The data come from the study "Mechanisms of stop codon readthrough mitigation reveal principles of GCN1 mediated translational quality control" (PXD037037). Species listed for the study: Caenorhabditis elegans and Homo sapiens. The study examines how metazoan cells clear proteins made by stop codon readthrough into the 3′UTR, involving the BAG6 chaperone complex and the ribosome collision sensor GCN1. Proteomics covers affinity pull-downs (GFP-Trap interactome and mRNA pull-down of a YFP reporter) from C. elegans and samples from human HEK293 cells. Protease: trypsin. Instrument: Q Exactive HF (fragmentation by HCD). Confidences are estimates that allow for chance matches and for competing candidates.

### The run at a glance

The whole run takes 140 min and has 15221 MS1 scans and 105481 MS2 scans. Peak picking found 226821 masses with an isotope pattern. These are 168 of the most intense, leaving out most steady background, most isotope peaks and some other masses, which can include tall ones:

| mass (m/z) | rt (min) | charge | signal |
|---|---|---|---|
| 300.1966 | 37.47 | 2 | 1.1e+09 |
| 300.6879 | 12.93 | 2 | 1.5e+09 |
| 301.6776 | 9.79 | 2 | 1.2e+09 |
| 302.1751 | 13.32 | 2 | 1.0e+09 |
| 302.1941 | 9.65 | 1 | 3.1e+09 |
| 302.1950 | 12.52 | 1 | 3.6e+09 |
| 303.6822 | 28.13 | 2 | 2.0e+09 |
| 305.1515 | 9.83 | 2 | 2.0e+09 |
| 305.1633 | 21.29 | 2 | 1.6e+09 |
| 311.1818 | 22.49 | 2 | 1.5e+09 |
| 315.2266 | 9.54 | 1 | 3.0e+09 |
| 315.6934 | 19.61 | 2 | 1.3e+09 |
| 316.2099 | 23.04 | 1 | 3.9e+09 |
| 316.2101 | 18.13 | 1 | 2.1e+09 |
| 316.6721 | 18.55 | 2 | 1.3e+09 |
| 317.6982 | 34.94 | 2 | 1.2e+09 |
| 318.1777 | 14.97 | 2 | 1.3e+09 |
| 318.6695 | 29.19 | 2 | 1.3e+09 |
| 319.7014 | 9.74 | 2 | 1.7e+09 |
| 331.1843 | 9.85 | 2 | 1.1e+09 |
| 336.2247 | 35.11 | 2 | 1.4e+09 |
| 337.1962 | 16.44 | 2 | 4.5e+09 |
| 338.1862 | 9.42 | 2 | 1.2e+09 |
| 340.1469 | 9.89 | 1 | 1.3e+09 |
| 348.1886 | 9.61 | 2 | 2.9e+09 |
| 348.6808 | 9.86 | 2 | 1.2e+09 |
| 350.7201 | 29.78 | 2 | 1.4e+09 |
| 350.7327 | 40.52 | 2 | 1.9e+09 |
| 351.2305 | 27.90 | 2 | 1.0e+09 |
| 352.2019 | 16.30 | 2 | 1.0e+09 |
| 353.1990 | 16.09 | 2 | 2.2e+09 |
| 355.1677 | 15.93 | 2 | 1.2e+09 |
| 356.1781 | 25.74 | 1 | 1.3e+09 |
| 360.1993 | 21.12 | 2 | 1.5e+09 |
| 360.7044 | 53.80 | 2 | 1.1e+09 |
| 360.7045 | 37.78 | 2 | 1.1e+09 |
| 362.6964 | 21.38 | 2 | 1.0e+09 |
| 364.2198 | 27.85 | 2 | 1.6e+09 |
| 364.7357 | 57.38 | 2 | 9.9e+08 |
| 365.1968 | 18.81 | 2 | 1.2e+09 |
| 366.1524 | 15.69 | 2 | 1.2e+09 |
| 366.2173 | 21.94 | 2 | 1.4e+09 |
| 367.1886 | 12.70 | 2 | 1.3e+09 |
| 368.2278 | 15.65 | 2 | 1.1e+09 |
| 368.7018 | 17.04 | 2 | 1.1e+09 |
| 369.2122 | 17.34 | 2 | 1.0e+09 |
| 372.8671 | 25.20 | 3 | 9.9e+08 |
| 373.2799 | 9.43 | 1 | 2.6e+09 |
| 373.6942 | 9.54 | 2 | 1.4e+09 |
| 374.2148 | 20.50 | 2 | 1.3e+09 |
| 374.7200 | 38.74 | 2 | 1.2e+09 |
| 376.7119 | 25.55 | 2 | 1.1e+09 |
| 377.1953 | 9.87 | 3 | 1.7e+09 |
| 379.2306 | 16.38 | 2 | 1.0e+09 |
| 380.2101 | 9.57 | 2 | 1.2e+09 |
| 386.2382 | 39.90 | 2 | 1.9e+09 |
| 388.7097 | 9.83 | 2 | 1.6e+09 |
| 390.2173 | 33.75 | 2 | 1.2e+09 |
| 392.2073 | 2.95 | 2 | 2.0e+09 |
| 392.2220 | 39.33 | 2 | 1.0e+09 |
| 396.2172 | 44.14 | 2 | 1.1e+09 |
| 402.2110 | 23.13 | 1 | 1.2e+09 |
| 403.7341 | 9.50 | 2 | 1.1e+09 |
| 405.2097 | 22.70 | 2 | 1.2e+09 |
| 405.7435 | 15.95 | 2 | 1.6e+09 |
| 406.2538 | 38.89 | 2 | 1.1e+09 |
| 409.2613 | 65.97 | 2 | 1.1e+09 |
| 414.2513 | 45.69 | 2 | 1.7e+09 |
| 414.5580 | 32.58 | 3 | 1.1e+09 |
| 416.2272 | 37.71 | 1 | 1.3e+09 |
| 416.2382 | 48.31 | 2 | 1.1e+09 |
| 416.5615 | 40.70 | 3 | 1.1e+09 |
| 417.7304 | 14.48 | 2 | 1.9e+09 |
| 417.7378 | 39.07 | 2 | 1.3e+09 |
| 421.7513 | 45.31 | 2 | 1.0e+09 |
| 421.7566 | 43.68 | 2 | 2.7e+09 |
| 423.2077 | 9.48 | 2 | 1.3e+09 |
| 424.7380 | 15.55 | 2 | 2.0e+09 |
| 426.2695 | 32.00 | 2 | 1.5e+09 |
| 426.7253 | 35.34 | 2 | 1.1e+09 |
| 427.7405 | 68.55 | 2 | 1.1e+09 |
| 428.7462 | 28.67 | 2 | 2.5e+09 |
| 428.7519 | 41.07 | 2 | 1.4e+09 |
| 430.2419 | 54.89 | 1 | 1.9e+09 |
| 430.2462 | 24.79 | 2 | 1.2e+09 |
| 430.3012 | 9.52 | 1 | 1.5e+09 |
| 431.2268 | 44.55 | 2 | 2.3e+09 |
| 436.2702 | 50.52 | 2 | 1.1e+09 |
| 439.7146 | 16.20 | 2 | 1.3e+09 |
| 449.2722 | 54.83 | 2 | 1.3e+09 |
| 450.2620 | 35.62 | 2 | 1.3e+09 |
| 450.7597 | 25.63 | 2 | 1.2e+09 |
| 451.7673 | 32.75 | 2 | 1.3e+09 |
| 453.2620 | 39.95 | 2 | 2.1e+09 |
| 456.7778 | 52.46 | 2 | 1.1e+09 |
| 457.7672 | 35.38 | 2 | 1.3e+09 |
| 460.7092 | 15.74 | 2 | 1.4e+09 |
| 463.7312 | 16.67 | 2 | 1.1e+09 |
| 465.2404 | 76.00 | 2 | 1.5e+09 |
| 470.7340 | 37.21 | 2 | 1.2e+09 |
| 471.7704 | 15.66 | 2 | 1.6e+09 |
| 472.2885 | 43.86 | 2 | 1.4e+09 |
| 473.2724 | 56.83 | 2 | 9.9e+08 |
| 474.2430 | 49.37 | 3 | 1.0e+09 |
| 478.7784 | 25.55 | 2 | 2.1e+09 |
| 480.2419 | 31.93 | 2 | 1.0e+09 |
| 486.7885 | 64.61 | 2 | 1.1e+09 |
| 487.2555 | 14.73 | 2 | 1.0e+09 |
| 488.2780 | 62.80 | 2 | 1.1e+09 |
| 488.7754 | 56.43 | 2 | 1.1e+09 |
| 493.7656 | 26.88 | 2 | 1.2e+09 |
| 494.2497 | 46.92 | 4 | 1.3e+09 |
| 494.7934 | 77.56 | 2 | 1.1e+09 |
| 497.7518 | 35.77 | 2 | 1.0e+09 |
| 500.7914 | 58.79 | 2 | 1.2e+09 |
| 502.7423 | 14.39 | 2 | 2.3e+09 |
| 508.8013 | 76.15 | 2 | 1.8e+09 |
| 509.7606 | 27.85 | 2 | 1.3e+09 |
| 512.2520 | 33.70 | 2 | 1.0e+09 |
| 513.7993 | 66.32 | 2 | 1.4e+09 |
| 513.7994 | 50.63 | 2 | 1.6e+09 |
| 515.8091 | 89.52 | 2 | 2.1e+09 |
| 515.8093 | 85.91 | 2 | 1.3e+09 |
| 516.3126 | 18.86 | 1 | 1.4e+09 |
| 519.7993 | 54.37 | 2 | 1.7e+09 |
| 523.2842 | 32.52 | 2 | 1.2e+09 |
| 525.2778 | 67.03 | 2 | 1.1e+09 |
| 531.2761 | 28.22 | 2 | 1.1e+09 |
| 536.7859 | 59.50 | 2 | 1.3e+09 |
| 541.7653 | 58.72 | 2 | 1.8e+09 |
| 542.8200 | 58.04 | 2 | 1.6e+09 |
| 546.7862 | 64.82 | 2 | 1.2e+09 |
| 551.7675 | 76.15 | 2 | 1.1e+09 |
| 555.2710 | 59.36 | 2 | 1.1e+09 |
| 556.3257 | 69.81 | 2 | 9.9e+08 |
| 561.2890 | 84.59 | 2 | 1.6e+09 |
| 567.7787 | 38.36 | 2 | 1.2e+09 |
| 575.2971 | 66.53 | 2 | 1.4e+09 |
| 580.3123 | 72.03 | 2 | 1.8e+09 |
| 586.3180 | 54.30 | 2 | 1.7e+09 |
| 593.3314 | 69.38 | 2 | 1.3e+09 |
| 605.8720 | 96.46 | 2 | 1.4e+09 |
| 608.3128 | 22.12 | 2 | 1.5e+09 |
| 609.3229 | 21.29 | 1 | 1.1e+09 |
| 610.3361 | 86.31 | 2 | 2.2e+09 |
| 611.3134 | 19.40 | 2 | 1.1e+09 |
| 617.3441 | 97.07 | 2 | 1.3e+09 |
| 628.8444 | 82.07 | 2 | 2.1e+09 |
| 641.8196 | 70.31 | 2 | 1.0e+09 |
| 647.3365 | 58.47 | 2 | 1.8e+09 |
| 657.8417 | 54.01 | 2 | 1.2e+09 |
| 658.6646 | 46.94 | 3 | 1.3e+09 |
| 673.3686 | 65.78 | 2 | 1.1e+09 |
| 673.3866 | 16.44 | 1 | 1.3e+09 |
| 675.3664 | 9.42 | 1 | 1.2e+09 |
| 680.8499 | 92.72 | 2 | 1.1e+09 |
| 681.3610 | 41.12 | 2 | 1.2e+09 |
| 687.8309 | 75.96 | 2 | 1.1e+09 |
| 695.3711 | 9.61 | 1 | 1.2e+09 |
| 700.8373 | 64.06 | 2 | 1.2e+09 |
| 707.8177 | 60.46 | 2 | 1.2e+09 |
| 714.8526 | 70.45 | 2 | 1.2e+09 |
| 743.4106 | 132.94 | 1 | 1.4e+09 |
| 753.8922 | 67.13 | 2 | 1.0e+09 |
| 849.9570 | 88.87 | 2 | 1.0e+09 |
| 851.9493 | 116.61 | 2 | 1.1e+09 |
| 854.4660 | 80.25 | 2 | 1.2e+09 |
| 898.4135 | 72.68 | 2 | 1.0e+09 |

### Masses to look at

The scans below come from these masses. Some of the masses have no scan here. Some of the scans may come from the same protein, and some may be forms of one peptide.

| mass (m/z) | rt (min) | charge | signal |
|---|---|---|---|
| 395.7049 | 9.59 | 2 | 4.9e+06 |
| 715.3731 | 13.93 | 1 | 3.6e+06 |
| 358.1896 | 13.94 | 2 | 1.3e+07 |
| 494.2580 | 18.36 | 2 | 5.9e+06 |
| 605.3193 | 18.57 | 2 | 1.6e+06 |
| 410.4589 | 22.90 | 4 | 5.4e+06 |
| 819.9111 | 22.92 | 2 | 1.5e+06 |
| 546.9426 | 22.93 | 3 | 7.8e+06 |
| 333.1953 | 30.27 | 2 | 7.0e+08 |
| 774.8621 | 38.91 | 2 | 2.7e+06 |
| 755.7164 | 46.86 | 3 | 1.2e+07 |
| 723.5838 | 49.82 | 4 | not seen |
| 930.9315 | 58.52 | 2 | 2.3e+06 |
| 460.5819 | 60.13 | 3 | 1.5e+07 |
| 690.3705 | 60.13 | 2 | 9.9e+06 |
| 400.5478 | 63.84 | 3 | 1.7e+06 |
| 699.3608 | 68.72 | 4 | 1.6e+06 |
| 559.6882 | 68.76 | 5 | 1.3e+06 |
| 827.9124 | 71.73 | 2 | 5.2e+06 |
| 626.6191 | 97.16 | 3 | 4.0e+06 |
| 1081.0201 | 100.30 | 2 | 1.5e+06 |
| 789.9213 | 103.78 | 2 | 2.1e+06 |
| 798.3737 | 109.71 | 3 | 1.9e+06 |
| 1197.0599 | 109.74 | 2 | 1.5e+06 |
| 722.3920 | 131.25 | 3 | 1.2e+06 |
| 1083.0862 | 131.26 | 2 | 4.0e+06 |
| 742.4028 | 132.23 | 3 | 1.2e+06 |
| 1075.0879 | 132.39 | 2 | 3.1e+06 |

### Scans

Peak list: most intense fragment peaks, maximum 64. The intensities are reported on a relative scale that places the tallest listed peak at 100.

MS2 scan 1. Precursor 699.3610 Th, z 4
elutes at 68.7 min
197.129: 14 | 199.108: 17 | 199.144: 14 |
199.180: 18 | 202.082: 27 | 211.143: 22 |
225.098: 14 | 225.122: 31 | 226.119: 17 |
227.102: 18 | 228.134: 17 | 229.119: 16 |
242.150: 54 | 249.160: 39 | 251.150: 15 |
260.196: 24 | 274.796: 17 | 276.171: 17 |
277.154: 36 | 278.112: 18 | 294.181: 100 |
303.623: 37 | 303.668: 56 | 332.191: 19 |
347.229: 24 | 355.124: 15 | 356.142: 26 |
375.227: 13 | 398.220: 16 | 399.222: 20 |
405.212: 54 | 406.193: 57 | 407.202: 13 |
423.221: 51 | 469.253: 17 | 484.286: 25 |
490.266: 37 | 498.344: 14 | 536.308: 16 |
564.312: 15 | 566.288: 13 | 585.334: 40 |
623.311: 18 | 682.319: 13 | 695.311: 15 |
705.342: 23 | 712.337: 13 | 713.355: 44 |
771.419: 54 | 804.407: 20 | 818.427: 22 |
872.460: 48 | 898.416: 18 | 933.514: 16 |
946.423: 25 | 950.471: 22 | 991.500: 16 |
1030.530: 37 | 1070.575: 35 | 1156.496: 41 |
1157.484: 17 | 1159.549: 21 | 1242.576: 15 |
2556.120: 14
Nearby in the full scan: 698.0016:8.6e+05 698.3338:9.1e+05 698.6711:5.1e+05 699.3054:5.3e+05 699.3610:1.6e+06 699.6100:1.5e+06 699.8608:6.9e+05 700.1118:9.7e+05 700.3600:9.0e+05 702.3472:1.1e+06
Candidate: LALEHIQQHPEEPLEGTTWTHSLK
Chance of being right: 0.99
Other possibilities: none close
Fragment annotation: y2+ = 260.20 | y3+ = 347.23 | internal PEE = 356.14 | y4+ = 484.29 | b5+ = 564.31 | y5+ = 585.33 | b12++ = 713.36 | y6+ = 771.42 | b14++ = 818.43 | y7+ = 872.46 | b8+ = 933.51 | y9+ = 1030.53 | b9+ = 1070.58

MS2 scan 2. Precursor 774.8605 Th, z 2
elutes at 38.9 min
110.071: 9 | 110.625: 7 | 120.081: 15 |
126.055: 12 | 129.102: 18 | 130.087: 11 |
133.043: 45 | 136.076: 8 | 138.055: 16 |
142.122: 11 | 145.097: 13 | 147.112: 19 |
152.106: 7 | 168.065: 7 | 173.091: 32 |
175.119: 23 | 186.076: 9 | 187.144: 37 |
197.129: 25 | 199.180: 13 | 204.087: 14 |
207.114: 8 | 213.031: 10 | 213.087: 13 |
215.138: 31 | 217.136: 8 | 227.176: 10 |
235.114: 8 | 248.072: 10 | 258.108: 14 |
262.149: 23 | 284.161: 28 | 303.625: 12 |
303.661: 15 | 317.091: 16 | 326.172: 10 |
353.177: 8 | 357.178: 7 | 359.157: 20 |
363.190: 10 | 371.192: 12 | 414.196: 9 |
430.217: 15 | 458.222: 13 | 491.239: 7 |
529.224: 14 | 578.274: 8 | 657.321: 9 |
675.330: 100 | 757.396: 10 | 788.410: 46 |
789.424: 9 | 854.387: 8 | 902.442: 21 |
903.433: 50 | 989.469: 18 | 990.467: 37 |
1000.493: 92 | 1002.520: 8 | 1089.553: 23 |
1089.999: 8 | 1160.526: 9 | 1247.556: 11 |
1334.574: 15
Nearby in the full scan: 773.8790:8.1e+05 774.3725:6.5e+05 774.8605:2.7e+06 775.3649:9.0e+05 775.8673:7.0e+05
Candidate: LTSSC(+57.02)PDLPSQTDK
Chance of being right: 0.99
Other possibilities: none close
Fragment annotation: y1-H2O+ = 129.10 | y1-NH3+ = 130.09 | imm(C(cam)) = 133.04 | y1+ = 147.11 | a2+ = 187.14 | b2-H2O+ = 197.13 | internal PD = 213.09 | b2+ = 215.14 | b3-H2O+ = 284.16 | internal PDL = 326.17 | y3+ = 363.19 | b4-H2O+ = 371.19 | internal PSQT = 414.20 | y4+ = 491.24 | internal PSQTD = 529.22 | y5+ = 578.27 | y6-H2O+ = 657.32 | y6+ = 675.33 | y7+ = 788.41 | y8+ = 903.43 | y9+ = 1000.49 | y10+ = 1160.53 | y11+ = 1247.56 | y12+ = 1334.57

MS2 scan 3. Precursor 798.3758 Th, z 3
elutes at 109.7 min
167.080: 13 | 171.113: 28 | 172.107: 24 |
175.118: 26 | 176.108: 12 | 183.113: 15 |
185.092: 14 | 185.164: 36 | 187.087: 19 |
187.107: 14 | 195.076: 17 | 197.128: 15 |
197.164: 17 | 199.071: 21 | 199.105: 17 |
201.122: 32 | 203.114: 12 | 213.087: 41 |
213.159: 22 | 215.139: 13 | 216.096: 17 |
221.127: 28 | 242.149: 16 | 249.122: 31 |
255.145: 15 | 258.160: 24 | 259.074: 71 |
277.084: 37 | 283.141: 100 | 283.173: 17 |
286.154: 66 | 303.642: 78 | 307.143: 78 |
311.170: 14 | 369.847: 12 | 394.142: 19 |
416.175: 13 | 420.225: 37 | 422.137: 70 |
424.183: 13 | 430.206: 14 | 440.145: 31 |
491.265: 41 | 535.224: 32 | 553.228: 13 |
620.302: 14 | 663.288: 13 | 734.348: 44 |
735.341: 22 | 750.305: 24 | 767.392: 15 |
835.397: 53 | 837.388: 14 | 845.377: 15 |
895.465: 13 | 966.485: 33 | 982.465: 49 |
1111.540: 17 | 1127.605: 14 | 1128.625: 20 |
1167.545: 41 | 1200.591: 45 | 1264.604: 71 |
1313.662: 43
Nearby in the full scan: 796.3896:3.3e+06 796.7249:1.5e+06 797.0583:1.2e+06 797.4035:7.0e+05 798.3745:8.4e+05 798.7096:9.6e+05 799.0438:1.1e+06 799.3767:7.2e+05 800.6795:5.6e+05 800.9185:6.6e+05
Candidate: EM(+15.99)YLQSLFTPGQFTNEALC(+57.02)K
Chance of being right: 0.99
Other possibilities: none close
Fragment annotation: b2-CH4SO+ = 213.09 | b2-H2O+ = 259.07 | b2+ = 277.08 | internal PGQ = 283.14 | y2+ = 307.14 | internal TNEA = 416.18 | y3+ = 420.23 | b3-H2O+ = 422.14 | internal PGQF = 430.21 | b3+ = 440.15 | y4+ = 491.27 | b4-H2O+ = 535.22 | b4+ = 553.23 | y5+ = 620.30 | b5-H2O+ = 663.29 | y6+ = 734.35 | b6-H2O+ = 750.31 | y7+ = 835.40 | y8+ = 982.47 | y10+ = 1167.55 | y11+ = 1264.60

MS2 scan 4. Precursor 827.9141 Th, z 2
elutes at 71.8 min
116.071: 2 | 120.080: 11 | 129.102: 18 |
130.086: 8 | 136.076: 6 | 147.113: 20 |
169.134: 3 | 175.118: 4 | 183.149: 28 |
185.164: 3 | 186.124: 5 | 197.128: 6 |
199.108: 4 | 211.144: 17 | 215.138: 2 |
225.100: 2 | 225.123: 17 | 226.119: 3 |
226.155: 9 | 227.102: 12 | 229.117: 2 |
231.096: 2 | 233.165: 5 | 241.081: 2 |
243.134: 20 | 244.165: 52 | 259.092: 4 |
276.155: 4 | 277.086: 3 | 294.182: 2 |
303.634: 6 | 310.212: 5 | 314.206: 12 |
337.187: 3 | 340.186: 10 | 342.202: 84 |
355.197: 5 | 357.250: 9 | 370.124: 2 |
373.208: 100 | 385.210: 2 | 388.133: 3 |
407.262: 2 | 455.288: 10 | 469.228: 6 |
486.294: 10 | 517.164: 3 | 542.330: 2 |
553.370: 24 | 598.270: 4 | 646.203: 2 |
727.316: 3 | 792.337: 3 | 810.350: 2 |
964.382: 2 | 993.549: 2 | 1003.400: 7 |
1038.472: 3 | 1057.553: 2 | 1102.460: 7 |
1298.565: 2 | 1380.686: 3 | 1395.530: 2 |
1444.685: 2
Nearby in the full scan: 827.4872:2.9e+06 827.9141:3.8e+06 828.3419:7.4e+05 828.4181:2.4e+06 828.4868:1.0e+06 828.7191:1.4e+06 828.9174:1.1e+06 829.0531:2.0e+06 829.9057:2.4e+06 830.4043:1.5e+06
Candidate: PLEEEEM(+15.99)EVPVLPK
Chance of being right: 0.99
Other possibilities: none close
Fragment annotation: y1-H2O+ = 129.10 | y1-NH3+ = 130.09 | y1+ = 147.11 | a2+ = 183.15 | b2+ = 211.14 | y2-H2O+ = 226.16 | y2+ = 244.17 | internal PVL = 310.21 | b3+ = 340.19 | y3+ = 357.25 | internal EEE-H2O = 370.12 | internal EEE = 388.13 | internal PVLP = 407.26 | b4+ = 469.23 | y5+ = 553.37 | b5+ = 598.27 | b6+ = 727.32 | b7-CH4SO+ = 810.35 | b8+ = 1003.40 | y9+ = 1057.55 | b9+ = 1102.46 | y12-CH4SO+ = 1380.69 | y12+ = 1444.69

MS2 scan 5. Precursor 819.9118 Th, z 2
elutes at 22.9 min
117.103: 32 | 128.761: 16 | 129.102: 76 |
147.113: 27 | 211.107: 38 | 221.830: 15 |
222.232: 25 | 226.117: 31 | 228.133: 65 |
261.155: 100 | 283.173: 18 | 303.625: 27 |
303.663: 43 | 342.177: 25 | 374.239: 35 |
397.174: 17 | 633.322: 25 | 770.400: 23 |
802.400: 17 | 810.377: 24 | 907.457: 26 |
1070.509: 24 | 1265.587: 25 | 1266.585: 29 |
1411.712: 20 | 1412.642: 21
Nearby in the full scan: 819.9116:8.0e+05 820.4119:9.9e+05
Candidate: VQNNLYHHC(+57.02)VINK
Chance of being right: 0.99
Other possibilities: none close
Fragment annotation: y1-H2O+ = 129.10 | y1+ = 147.11 | b2-NH3+ = 211.11 | b2+ = 228.13 | y2+ = 261.16 | b3+ = 342.18 | y3+ = 374.24 | y6+ = 770.40 | y7+ = 907.46 | y8+ = 1070.51 | b10+ = 1265.59 | b10+ M+1 = 1266.59 | y11+ = 1411.71

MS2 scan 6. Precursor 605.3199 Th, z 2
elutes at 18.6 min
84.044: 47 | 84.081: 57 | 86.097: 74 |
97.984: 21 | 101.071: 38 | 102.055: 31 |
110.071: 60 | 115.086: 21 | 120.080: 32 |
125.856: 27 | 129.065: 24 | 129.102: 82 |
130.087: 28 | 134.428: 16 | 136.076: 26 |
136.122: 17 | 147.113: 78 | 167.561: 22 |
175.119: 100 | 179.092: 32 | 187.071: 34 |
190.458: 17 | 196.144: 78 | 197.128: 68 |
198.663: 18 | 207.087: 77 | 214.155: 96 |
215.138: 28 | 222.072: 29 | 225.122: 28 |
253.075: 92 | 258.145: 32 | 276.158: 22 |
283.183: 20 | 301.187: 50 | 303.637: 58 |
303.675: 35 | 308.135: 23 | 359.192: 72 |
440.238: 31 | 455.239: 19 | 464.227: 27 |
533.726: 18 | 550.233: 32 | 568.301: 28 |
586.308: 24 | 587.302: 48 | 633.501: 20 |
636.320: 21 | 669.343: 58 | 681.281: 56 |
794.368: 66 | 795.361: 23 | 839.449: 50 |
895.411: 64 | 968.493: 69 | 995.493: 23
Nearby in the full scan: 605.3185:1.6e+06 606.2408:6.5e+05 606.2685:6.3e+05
Candidate: QIEGLTQHQR
Chance of being right: 0.99
Other possibilities: none close
Fragment annotation: imm(E-H2O) = 84.04 | imm(L/I) = 86.10 | a1+ = 101.07 | imm(E) = 102.06 | imm(H) = 110.07 | y1+ = 175.12 | a2+ = 214.16 | b2-NH3+ = 225.12 | y3+ = 440.24 | y4+ = 568.30 | y5+ = 669.34 | y7+ = 839.45 | y8+ = 968.49

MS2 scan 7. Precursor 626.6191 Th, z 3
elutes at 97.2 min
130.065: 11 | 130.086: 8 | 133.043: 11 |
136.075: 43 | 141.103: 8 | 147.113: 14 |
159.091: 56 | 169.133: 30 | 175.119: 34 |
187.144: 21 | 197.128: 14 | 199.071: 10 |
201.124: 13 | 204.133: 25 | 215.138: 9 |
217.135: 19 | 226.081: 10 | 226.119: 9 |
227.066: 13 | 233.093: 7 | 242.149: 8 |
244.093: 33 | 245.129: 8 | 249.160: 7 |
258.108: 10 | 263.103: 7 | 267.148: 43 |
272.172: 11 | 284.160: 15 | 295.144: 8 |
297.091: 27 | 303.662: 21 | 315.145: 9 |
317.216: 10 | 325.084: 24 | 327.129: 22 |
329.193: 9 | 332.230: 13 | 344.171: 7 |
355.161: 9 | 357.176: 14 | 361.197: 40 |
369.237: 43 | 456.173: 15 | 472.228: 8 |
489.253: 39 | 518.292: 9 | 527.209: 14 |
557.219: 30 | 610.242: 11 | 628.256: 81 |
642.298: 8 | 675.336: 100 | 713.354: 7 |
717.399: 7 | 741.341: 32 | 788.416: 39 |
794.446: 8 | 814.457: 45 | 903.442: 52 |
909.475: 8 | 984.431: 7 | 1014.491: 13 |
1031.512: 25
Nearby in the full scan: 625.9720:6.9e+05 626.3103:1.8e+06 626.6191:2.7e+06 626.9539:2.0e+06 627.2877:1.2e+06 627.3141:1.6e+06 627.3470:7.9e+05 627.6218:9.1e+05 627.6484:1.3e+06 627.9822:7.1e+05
Candidate: no reliable match

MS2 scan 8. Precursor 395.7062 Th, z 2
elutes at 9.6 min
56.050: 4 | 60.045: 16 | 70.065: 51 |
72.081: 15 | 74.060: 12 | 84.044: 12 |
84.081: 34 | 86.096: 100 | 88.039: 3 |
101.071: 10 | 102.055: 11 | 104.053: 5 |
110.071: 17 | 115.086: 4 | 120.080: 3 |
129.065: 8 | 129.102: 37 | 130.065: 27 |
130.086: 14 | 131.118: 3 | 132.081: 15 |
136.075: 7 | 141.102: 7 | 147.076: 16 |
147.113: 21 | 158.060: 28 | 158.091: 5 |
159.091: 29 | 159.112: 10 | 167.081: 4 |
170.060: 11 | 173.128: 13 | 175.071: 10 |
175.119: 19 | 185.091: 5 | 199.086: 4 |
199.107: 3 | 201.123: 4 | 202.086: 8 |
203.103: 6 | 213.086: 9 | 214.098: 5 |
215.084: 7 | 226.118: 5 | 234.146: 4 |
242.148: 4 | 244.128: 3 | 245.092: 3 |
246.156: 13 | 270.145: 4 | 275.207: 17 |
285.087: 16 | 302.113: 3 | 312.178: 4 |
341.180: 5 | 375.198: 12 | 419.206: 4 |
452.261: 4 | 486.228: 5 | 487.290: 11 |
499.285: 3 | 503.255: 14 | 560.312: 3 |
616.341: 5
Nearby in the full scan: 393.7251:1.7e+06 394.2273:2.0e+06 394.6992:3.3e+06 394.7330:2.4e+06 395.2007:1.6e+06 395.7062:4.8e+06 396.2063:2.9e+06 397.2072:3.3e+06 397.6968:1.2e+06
Candidate: SSLQEAR
Chance of being right: 0.99
Other possibilities: none close
Fragment annotation: a1+ = 60.05 | imm(E-H2O) = 84.04 | imm(L/I) = 86.10 | imm(Q) = 101.07 | imm(E) = 102.06 | a2+ = 147.08 | y1-NH3+ = 158.09 | b2+ = 175.07 | y1+ = 175.12 | y2+ = 246.16 | b3-H2O+ = 270.15 | y3+ = 375.20 | y4-NH3+ = 486.23 | y4+ = 503.26 | y5+ = 616.34

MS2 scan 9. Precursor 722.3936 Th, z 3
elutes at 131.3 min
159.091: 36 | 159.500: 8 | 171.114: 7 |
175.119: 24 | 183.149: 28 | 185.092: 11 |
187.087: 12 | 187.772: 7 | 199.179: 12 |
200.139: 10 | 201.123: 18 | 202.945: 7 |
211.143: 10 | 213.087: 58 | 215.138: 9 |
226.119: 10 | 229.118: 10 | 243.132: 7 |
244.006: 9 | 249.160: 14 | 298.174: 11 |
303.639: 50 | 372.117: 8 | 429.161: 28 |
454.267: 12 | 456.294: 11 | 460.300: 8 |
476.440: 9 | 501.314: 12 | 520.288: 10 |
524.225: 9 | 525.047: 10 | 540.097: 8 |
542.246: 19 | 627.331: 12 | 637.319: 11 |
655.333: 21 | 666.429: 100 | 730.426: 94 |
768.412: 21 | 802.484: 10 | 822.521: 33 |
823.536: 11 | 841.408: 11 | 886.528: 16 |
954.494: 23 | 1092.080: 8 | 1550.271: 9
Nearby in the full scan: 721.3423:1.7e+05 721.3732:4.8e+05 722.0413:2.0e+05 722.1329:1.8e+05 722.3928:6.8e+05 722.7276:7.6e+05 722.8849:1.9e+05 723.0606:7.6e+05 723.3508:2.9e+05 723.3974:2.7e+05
Candidate: LPSEDLLWPDIGVPIM(+15.99)VVR
Chance of being right: 0.99
Other possibilities: none close
Fragment annotation: imm(W) = 159.09 | y1+ = 175.12 | a2+ = 183.15 | b2+ = 211.14 | b3+ = 298.17 | internal PSED = 429.16 | y4-CH4SO+ = 456.29 | y4+ = 520.29 | b5-H2O+ = 524.23 | b5+ = 542.25 | a6+ = 627.33 | b6-H2O+ = 637.32 | b6+ = 655.33 | y6-CH4SO+ = 666.43 | y6+ = 730.43 | b7+ = 768.41 | y8-CH4SO+ = 822.52 | y8+ = 886.53 | b8+ = 954.49

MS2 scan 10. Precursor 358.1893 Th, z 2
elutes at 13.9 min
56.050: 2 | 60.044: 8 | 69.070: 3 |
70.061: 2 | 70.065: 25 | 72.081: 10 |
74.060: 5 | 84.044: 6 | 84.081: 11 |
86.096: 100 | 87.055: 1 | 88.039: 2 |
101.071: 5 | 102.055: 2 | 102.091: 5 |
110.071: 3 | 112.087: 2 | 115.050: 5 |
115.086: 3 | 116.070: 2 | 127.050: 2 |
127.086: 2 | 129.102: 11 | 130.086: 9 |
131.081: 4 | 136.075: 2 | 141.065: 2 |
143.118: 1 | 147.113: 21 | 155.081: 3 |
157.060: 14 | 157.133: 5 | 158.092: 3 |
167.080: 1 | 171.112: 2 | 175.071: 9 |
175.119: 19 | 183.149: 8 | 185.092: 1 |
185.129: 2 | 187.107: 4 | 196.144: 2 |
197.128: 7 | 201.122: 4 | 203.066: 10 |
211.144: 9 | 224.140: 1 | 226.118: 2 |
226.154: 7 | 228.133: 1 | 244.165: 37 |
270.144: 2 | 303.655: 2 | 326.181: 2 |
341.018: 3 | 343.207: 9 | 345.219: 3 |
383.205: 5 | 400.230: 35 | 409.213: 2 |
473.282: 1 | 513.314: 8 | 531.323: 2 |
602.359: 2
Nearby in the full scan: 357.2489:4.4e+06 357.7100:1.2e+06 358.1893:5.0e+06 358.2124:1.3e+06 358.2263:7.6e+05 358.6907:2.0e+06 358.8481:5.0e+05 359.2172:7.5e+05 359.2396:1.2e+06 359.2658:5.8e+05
Candidate: SDIGPAR
Chance of being right: 0.95
Other possibilities: none close
Fragment annotation: a1+ = 60.04 | imm(P) = 70.07 | imm(L/I) = 86.10 | imm(D) = 88.04 | imm(R-NH3) = 112.09 | internal GP-CO = 127.09 | internal IG-CO = 143.12 | internal GP = 155.08 | y1-NH3+ = 158.09 | internal IG = 171.11 | a2+ = 175.07 | y1+ = 175.12 | b2+ = 203.07 | internal GPA = 226.12 | y3-NH3+ = 326.18 | y3+ = 343.21 | y4-NH3+ = 383.21 | y4+ = 400.23 | y5+ = 513.31

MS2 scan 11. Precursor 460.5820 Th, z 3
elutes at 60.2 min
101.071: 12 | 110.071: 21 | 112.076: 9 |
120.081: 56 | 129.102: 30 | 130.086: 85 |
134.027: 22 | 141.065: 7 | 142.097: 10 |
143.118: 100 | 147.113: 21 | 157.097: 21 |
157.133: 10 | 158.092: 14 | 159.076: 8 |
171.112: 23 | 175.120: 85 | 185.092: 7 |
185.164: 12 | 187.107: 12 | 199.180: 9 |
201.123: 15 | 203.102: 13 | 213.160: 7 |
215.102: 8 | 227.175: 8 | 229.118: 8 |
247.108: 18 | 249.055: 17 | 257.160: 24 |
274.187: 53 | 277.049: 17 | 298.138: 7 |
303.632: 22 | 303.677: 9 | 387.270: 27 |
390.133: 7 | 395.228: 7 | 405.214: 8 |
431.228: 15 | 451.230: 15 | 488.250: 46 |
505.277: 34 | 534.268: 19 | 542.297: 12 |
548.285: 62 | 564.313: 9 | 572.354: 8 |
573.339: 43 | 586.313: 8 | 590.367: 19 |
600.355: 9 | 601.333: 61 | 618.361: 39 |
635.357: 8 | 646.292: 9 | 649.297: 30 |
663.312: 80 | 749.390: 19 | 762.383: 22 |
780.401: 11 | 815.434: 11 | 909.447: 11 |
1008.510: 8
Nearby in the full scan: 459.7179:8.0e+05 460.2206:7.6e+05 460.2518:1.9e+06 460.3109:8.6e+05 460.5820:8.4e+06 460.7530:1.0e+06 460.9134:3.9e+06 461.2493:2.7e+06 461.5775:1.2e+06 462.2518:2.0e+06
Candidate: KALFGTMVEEVR
Chance of being right: 0.90
Other possibilities: none close
Fragment annotation: imm(F) = 120.08 | y1-NH3+ = 158.09 | y1+ = 175.12 | y2-NH3+ = 257.16 | y2+ = 274.19 | y9++ = 534.27 | a6+ = 590.37 | b6-H2O+ = 600.36 | b6-NH3+ = 601.33 | b6+ = 618.36 | b7+ = 749.39 | y6+ = 762.38

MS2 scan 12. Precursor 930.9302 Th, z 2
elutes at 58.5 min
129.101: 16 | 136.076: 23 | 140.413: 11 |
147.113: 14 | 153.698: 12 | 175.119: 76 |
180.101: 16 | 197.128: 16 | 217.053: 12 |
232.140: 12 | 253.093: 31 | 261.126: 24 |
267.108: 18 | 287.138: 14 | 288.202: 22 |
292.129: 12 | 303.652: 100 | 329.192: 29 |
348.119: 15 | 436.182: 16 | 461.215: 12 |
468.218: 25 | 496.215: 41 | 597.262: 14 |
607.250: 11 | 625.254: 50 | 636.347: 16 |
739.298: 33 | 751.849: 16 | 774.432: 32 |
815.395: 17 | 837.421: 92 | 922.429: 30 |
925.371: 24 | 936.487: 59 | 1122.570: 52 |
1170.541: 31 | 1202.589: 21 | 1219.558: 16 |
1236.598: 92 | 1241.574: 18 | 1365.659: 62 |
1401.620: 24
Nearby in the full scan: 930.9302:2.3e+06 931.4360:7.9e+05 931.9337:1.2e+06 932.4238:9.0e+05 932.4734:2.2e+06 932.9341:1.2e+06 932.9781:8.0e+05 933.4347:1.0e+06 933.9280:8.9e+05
Candidate: GSVDHENWVSNYNALR
Chance of being right: 0.99
Other possibilities: none close
Fragment annotation: imm(Y) = 136.08 | y1+ = 175.12 | internal DH = 253.09 | internal HE = 267.11 | y2+ = 288.20 | a5+ = 468.22 | b5+ = 496.22 | a6+ = 597.26 | b6-H2O+ = 607.25 | b6+ = 625.25 | y5+ = 636.35 | b7+ = 739.30 | y12++ = 751.85 | y7+ = 837.42 | precursor-NH3++ = 922.43 | b8+ = 925.37 | y8+ = 936.49 | y9+ = 1122.57 | y10+ = 1236.60 | y11+ = 1365.66

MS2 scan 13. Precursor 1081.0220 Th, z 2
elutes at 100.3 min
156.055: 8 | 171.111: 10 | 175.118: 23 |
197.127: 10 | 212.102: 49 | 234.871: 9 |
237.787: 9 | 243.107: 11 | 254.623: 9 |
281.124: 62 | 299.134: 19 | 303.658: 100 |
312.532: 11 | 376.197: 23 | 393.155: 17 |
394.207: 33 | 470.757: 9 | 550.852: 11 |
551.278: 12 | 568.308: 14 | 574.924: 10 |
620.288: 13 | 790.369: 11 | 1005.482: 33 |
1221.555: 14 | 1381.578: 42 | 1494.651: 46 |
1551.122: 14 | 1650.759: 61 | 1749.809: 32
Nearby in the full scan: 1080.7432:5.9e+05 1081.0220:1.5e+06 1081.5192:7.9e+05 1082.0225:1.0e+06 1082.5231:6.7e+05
Candidate: NPSIVGVLC(+57.02)TDSQGLN(+0.98)LGC(+57.02)R
Chance of being right: 0.40
Other possibilities: another sequence or form (prob. 0.60)
Fragment annotation: internal GL = 171.11 | y1+ = 175.12 | b2+ = 212.10 | b3-H2O+ = 281.12 | b3+ = 299.13 | b4-H2O+ = 394.21 | b6-NH3+ = 551.28 | b6+ = 568.31 | y5+ = 620.29 | y9+ = 1005.48 | y11+ = 1221.56 | y12+ = 1381.58 | y13+ = 1494.65 | y15+ = 1650.76 | y16+ = 1749.81

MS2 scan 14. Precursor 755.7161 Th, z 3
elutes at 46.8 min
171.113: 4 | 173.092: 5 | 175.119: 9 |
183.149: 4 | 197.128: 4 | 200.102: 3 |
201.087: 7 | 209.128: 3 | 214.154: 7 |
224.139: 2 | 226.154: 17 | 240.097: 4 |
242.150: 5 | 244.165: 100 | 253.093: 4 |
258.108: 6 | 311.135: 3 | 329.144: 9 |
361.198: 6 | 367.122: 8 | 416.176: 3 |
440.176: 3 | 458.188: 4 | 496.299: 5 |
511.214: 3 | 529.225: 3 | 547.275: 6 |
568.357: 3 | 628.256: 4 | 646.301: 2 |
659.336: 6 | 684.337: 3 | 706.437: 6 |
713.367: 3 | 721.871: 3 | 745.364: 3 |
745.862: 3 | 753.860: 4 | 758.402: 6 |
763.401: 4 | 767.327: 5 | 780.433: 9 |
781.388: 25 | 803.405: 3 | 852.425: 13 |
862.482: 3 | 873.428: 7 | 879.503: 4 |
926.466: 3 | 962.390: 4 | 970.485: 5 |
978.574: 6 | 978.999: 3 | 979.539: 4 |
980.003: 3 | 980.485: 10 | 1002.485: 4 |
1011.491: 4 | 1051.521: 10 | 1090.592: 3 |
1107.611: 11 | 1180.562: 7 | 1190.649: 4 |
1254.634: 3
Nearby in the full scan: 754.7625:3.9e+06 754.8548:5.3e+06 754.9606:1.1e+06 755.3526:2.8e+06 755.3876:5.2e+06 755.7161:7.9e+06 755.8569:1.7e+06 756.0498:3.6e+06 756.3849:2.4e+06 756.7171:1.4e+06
Candidate: none found
Several fragments fit a peptide of similar m/z: AEQEAQAPHWWR, charge 2, m/z 754.86; its peaks: y1+ = 175.12 | b2+ = 201.09 | b3+ = 329.14 | y2+ = 361.20 | b4+ = 458.19 | b5+ = 529.23 | y3+ = 547.28 | y4+ = 684.34 | y5+ = 781.39 | y6+ = 852.43 | y7+ = 980.49 | y8+ = 1051.52 | y9+ = 1180.56

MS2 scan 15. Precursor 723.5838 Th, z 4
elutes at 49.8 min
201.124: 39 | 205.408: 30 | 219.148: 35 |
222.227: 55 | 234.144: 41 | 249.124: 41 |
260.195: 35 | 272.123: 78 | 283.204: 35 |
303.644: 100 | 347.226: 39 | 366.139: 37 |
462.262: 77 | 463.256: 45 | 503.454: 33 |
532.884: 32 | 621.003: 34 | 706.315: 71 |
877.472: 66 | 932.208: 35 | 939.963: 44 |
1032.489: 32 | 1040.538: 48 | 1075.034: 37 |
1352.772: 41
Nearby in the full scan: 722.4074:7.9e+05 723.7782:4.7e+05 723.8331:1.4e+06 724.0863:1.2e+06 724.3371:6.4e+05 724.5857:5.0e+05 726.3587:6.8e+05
Candidate: GDVFTC(+57.02)SVM(+15.99)HEALHNHYTQK(+58.01)SISR
Chance of being right: 0.40
Other possibilities: another sequence or form (prob. 0.60)
Fragment annotation: b3+ = 272.12 | y4+ = 462.26 | y7+ = 877.47 | y15++ = 939.96 | y8+ = 1040.54

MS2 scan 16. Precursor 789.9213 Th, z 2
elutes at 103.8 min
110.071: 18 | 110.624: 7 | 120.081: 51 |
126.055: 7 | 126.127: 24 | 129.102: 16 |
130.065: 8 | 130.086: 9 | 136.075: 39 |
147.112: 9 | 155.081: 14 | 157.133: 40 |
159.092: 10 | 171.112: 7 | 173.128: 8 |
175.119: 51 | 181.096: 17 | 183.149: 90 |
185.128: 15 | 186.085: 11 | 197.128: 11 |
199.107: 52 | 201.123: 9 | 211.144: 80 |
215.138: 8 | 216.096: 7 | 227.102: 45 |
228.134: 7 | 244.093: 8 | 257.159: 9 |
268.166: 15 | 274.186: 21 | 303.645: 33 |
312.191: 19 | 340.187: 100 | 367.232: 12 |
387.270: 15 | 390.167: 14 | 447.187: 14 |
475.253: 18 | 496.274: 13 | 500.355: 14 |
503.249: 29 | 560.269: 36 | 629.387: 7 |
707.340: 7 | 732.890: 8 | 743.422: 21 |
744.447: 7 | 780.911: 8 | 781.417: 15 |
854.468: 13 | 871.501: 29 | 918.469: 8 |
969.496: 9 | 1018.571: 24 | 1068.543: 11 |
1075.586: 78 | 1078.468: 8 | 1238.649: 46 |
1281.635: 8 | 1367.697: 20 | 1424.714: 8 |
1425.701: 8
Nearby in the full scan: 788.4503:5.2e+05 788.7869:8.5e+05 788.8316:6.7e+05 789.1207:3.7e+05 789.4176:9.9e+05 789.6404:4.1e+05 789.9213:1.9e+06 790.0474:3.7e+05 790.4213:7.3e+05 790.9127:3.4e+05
Candidate: no confident match

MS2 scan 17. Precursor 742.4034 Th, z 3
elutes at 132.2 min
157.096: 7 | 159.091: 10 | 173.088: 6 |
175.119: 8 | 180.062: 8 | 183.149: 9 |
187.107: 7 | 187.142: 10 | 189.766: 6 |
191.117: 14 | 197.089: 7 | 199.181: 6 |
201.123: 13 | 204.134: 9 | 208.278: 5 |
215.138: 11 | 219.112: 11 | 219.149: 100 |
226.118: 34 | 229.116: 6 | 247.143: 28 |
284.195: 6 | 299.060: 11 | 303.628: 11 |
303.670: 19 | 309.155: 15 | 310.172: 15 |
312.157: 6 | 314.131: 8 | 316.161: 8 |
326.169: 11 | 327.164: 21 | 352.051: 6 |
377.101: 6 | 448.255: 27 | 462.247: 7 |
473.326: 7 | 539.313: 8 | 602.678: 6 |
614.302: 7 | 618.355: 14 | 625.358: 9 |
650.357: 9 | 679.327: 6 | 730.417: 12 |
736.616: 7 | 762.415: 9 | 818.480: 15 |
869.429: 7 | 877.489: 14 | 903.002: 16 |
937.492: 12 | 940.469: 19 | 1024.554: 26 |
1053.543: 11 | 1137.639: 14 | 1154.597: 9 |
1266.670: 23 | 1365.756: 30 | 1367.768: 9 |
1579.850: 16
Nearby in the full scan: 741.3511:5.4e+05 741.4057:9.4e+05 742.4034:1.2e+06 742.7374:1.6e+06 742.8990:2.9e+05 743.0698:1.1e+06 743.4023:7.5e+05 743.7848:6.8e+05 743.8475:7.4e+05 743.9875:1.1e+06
Candidate: FVSSPQTIVELFFQEVARK
Chance of being right: 0.99
Other possibilities: none close
Fragment annotation: a2+ = 219.15 | b2+ = 247.14 | internal PQT-H2O = 309.16 | b3-H2O+ = 316.16 | internal PQT = 327.16 | y4+ = 473.33 | y6+ = 730.42 | y7+ = 877.49 | y15++ = 903.00 | y8+ = 1024.55 | y9+ = 1137.64 | y10+ = 1266.67 | y11+ = 1365.76

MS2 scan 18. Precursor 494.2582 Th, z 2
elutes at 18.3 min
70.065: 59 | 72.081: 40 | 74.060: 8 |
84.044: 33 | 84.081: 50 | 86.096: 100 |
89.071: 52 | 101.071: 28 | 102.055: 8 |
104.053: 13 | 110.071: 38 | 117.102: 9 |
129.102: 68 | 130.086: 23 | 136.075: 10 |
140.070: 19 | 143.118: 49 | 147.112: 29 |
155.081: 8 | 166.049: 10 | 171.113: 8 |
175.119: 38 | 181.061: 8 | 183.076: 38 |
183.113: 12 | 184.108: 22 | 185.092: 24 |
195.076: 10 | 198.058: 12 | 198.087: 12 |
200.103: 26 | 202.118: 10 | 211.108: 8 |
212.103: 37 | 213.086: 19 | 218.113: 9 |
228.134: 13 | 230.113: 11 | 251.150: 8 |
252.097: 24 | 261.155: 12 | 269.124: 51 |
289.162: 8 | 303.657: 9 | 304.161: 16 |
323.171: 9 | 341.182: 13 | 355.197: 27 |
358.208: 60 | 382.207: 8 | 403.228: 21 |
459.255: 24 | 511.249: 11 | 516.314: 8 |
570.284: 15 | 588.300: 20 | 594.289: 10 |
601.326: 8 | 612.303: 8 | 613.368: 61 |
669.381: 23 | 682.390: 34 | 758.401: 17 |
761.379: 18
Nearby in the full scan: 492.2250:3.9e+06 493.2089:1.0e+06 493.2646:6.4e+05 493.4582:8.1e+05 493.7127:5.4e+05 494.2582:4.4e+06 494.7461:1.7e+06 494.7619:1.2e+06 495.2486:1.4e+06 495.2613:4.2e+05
Candidate: QTGIETPNK
Chance of being right: 0.99
Other possibilities: none close
Fragment annotation: imm(P) = 70.07 | imm(T) = 74.06 | imm(E-H2O) = 84.04 | imm(K-NH3) = 84.08 | imm(L/I) = 86.10 | a1+ = 101.07 | imm(E) = 102.06 | y1-H2O+ = 129.10 | y1-NH3+ = 130.09 | y1+ = 147.11 | a2+ = 202.12 | b2-H2O+ = 212.10 | b2-NH3+ = 213.09 | b2+ = 230.11 | y2+ = 261.16 | b3-H2O+ = 269.12 | y3-NH3+ = 341.18 | y3+ = 358.21 | b4-H2O+ = 382.21 | y4+ = 459.26 | b5-H2O+ = 511.25 | y5-H2O+ = 570.28 | y5+ = 588.30 | b6-H2O+ = 612.30 | y7+ = 758.40

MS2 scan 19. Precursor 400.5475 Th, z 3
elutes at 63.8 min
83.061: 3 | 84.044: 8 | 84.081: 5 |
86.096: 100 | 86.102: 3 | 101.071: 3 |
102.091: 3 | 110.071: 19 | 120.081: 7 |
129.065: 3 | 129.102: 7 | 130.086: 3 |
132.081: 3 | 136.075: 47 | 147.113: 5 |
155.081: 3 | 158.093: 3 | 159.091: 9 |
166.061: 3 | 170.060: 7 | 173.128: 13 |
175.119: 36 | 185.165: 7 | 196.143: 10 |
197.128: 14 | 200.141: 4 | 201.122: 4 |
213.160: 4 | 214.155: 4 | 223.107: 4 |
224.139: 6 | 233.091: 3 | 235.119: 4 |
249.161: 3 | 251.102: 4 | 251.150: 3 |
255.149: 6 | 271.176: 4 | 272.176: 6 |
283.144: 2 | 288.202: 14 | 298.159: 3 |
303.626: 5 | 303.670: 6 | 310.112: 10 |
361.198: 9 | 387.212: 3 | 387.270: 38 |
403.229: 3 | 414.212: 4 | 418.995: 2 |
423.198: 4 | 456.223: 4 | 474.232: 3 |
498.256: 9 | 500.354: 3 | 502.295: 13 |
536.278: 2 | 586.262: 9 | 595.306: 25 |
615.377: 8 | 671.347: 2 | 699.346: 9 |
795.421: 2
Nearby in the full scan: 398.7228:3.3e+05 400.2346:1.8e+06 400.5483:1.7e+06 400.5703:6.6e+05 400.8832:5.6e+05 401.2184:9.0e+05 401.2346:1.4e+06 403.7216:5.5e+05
Candidate: QLYSLPHWR
Chance of being right: 0.99
Other possibilities: none close
Fragment annotation: imm(Q-NH3) = 84.04 | imm(L/I) = 86.10 | a1+ = 101.07 | imm(H) = 110.07 | imm(Y) = 136.08 | y1-NH3+ = 158.09 | imm(W) = 159.09 | internal SL-CO = 173.13 | y1+ = 175.12 | internal SL = 201.12 | a2+ = 214.16 | internal YS-CO = 223.11 | b2-H2O+ = 224.14 | internal YS-H2O = 233.09 | internal PH = 235.12 | internal YS = 251.10 | y4++ = 298.16 | y2+ = 361.20 | b4-H2O+ = 474.23 | y3+ = 498.26 | y4+ = 595.31 | y6+ = 795.42

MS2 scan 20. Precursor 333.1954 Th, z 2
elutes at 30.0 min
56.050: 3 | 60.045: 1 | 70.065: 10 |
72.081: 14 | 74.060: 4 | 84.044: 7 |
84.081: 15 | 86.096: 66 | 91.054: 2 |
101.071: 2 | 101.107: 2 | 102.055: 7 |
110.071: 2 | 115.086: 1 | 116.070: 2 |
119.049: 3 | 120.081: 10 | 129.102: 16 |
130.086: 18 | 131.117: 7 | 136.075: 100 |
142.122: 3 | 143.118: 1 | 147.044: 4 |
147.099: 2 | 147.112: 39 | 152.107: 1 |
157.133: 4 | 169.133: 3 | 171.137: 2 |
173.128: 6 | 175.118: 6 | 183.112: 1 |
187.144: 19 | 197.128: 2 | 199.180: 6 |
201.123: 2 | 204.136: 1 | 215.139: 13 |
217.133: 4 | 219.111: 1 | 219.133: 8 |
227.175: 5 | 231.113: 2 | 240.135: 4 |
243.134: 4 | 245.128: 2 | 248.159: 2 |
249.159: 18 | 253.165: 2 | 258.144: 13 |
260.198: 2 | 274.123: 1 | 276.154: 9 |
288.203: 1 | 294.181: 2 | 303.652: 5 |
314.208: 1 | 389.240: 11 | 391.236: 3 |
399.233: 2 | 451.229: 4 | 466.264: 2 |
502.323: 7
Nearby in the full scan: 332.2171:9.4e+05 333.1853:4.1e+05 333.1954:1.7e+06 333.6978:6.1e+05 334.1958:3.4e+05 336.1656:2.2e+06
Candidate: no peptide assigned

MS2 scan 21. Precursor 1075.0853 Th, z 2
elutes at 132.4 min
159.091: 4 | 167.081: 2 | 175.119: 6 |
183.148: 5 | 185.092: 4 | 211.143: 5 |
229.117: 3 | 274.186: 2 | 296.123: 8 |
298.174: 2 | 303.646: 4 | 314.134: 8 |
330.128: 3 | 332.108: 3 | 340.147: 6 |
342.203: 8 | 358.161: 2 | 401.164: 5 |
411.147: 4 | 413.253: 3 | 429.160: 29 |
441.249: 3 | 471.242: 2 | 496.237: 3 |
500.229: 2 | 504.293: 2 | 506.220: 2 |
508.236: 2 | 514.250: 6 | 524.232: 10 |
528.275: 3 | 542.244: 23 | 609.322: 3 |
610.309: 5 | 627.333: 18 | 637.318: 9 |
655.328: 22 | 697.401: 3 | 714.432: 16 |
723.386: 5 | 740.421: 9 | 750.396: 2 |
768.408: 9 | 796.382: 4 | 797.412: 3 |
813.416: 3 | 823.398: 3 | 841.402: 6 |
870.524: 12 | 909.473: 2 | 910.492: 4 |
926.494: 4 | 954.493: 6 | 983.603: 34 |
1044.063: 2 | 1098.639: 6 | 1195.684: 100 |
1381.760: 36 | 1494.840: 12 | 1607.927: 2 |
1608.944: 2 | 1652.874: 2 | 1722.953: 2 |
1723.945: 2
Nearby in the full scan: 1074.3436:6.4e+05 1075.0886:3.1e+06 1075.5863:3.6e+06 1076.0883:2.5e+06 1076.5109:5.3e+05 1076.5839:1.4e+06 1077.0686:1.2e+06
Relative to scan 9, this peptide measures about 16.00 Da lighter. Recurring here: that scan's b2+, b3+, b5+, b6+, b7+, b8+ and y1+. Shifted by that mass: scan 9's y4+ to 504.29, y6+ to 714.43, y8+ to 870.52.
Candidate: LPSEDLLWPDIGVPIMVVR
Chance of being right: 0.99
Other possibilities: none close
Fragment annotation: imm(W) = 159.09 | internal PS-H2O = 167.08 | y1+ = 175.12 | a2+ = 183.15 | internal PS = 185.09 | b2+ = 211.14 | internal DL = 229.12 | y2+ = 274.19 | internal PSE-H2O = 296.12 | b3+ = 298.17 | internal PSE = 314.13 | internal SED = 332.11 | internal EDL-H2O = 340.15 | internal DLL = 342.20 | internal EDL = 358.16 | internal LLW = 413.25 | internal PSED = 429.16 | internal VPIM = 441.25 | internal EDLL = 471.24 | y4+ = 504.29 | a5+ = 514.25 | b5-H2O+ = 524.23 | b5+ = 542.24 | a6+ = 627.33 | b6-H2O+ = 637.32 | b6+ = 655.33 | y6-NH3+ = 697.40 | y6+ = 714.43 | a7+ = 740.42 | b7-H2O+ = 750.40 | b7+ = 768.41 | y8+ = 870.52 | y16++ = 926.49 | b8+ = 954.49 | y9+ = 983.60 | y10+ = 1098.64 | y11+ = 1195.68 | y12+ = 1381.76 | y13+ = 1494.84 | y14+ = 1607.93 | y14+ M+1 = 1608.94 | y15+ = 1722.95 | y15+ M+1 = 1723.95

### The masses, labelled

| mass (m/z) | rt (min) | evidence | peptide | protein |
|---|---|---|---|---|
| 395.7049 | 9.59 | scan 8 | SSLQEAR | EXTL3 |
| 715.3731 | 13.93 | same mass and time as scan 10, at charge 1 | SDIGPAR | PRPF6 |
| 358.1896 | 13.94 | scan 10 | SDIGPAR | PRPF6 |
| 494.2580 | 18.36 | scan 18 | QTGIETPNK | NUP153 |
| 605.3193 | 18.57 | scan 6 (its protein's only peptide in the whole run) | QIEGLTQHQR | ZFP37 (rests on one peptide) |
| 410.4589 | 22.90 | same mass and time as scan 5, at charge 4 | VQNNLYHHC(+57.02)VINK | NUP160 |
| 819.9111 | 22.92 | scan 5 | VQNNLYHHC(+57.02)VINK | NUP160 |
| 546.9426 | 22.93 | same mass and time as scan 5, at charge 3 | VQNNLYHHC(+57.02)VINK | NUP160 |
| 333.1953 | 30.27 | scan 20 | unknown | - |
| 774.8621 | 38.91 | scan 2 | LTSSC(+57.02)PDLPSQTDK | STX17 |
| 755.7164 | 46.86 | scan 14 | unknown | - |
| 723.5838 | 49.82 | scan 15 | GDVFTC(+57.02)SVM(+15.99)HEALHNHYTQK(+58.01)SISR (only a guess) | - |
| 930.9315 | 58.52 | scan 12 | GSVDHENWVSNYNALR | CANT1 |
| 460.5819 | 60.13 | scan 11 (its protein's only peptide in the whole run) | KALFGTMVEEVR | MMEL1 (rests on one peptide) |
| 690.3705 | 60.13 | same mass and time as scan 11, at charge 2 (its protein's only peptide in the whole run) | KALFGTMVEEVR | MMEL1 (rests on one peptide) |
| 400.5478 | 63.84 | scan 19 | QLYSLPHWR | EXTL3 |
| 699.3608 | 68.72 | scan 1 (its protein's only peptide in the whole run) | LALEHIQQHPEEPLEGTTWTHSLK | LYSET (rests on one peptide) |
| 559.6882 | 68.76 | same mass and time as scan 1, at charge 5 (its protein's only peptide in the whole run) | LALEHIQQHPEEPLEGTTWTHSLK | LYSET (rests on one peptide) |
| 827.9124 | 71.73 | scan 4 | PLEEEEM(+15.99)EVPVLPK | NUP153 |
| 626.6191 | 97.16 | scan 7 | unknown | - |
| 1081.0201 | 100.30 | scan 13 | NPSIVGVLC(+57.02)TDSQGLN(+0.98)LGC(+57.02)R (only a guess) | LAMTOR5, if the peptide is right |
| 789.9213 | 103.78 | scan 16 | unknown | - |
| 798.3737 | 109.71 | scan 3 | EM(+15.99)YLQSLFTPGQFTNEALC(+57.02)K | NUP160 |
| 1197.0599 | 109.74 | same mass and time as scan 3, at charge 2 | EM(+15.99)YLQSLFTPGQFTNEALC(+57.02)K | NUP160 |
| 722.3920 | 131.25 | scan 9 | LPSEDLLWPDIGVPIM(+15.99)VVR | EXTL3 |
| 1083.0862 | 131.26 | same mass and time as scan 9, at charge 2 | LPSEDLLWPDIGVPIM(+15.99)VVR | EXTL3 |
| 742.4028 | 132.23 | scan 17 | FVSSPQTIVELFFQEVARK | NUP160 |
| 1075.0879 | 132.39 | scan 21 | LPSEDLLWPDIGVPIMVVR | EXTL3 |

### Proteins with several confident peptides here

- Scans 3, 5 and 17: 3 peptides of Nuclear pore complex protein Nup160 (NUP160, Q12769, Homo sapiens). These scans cover residues 455-474, 815-833 and 1301-1313 of its 1436 residues.
- Scans 4 and 18: 2 peptides of Nuclear pore complex protein Nup153 (NUP153, P49790, Homo sapiens). These scans cover residues 461-474 and 694-702 of its 1475 residues.
- Scans 8, 9, 19 and 21: 3 peptides of Exostosin-like 3 (EXTL3, O43909, Homo sapiens). These scans cover residues 259-267, 355-361 and 701-719 of its 919 residues.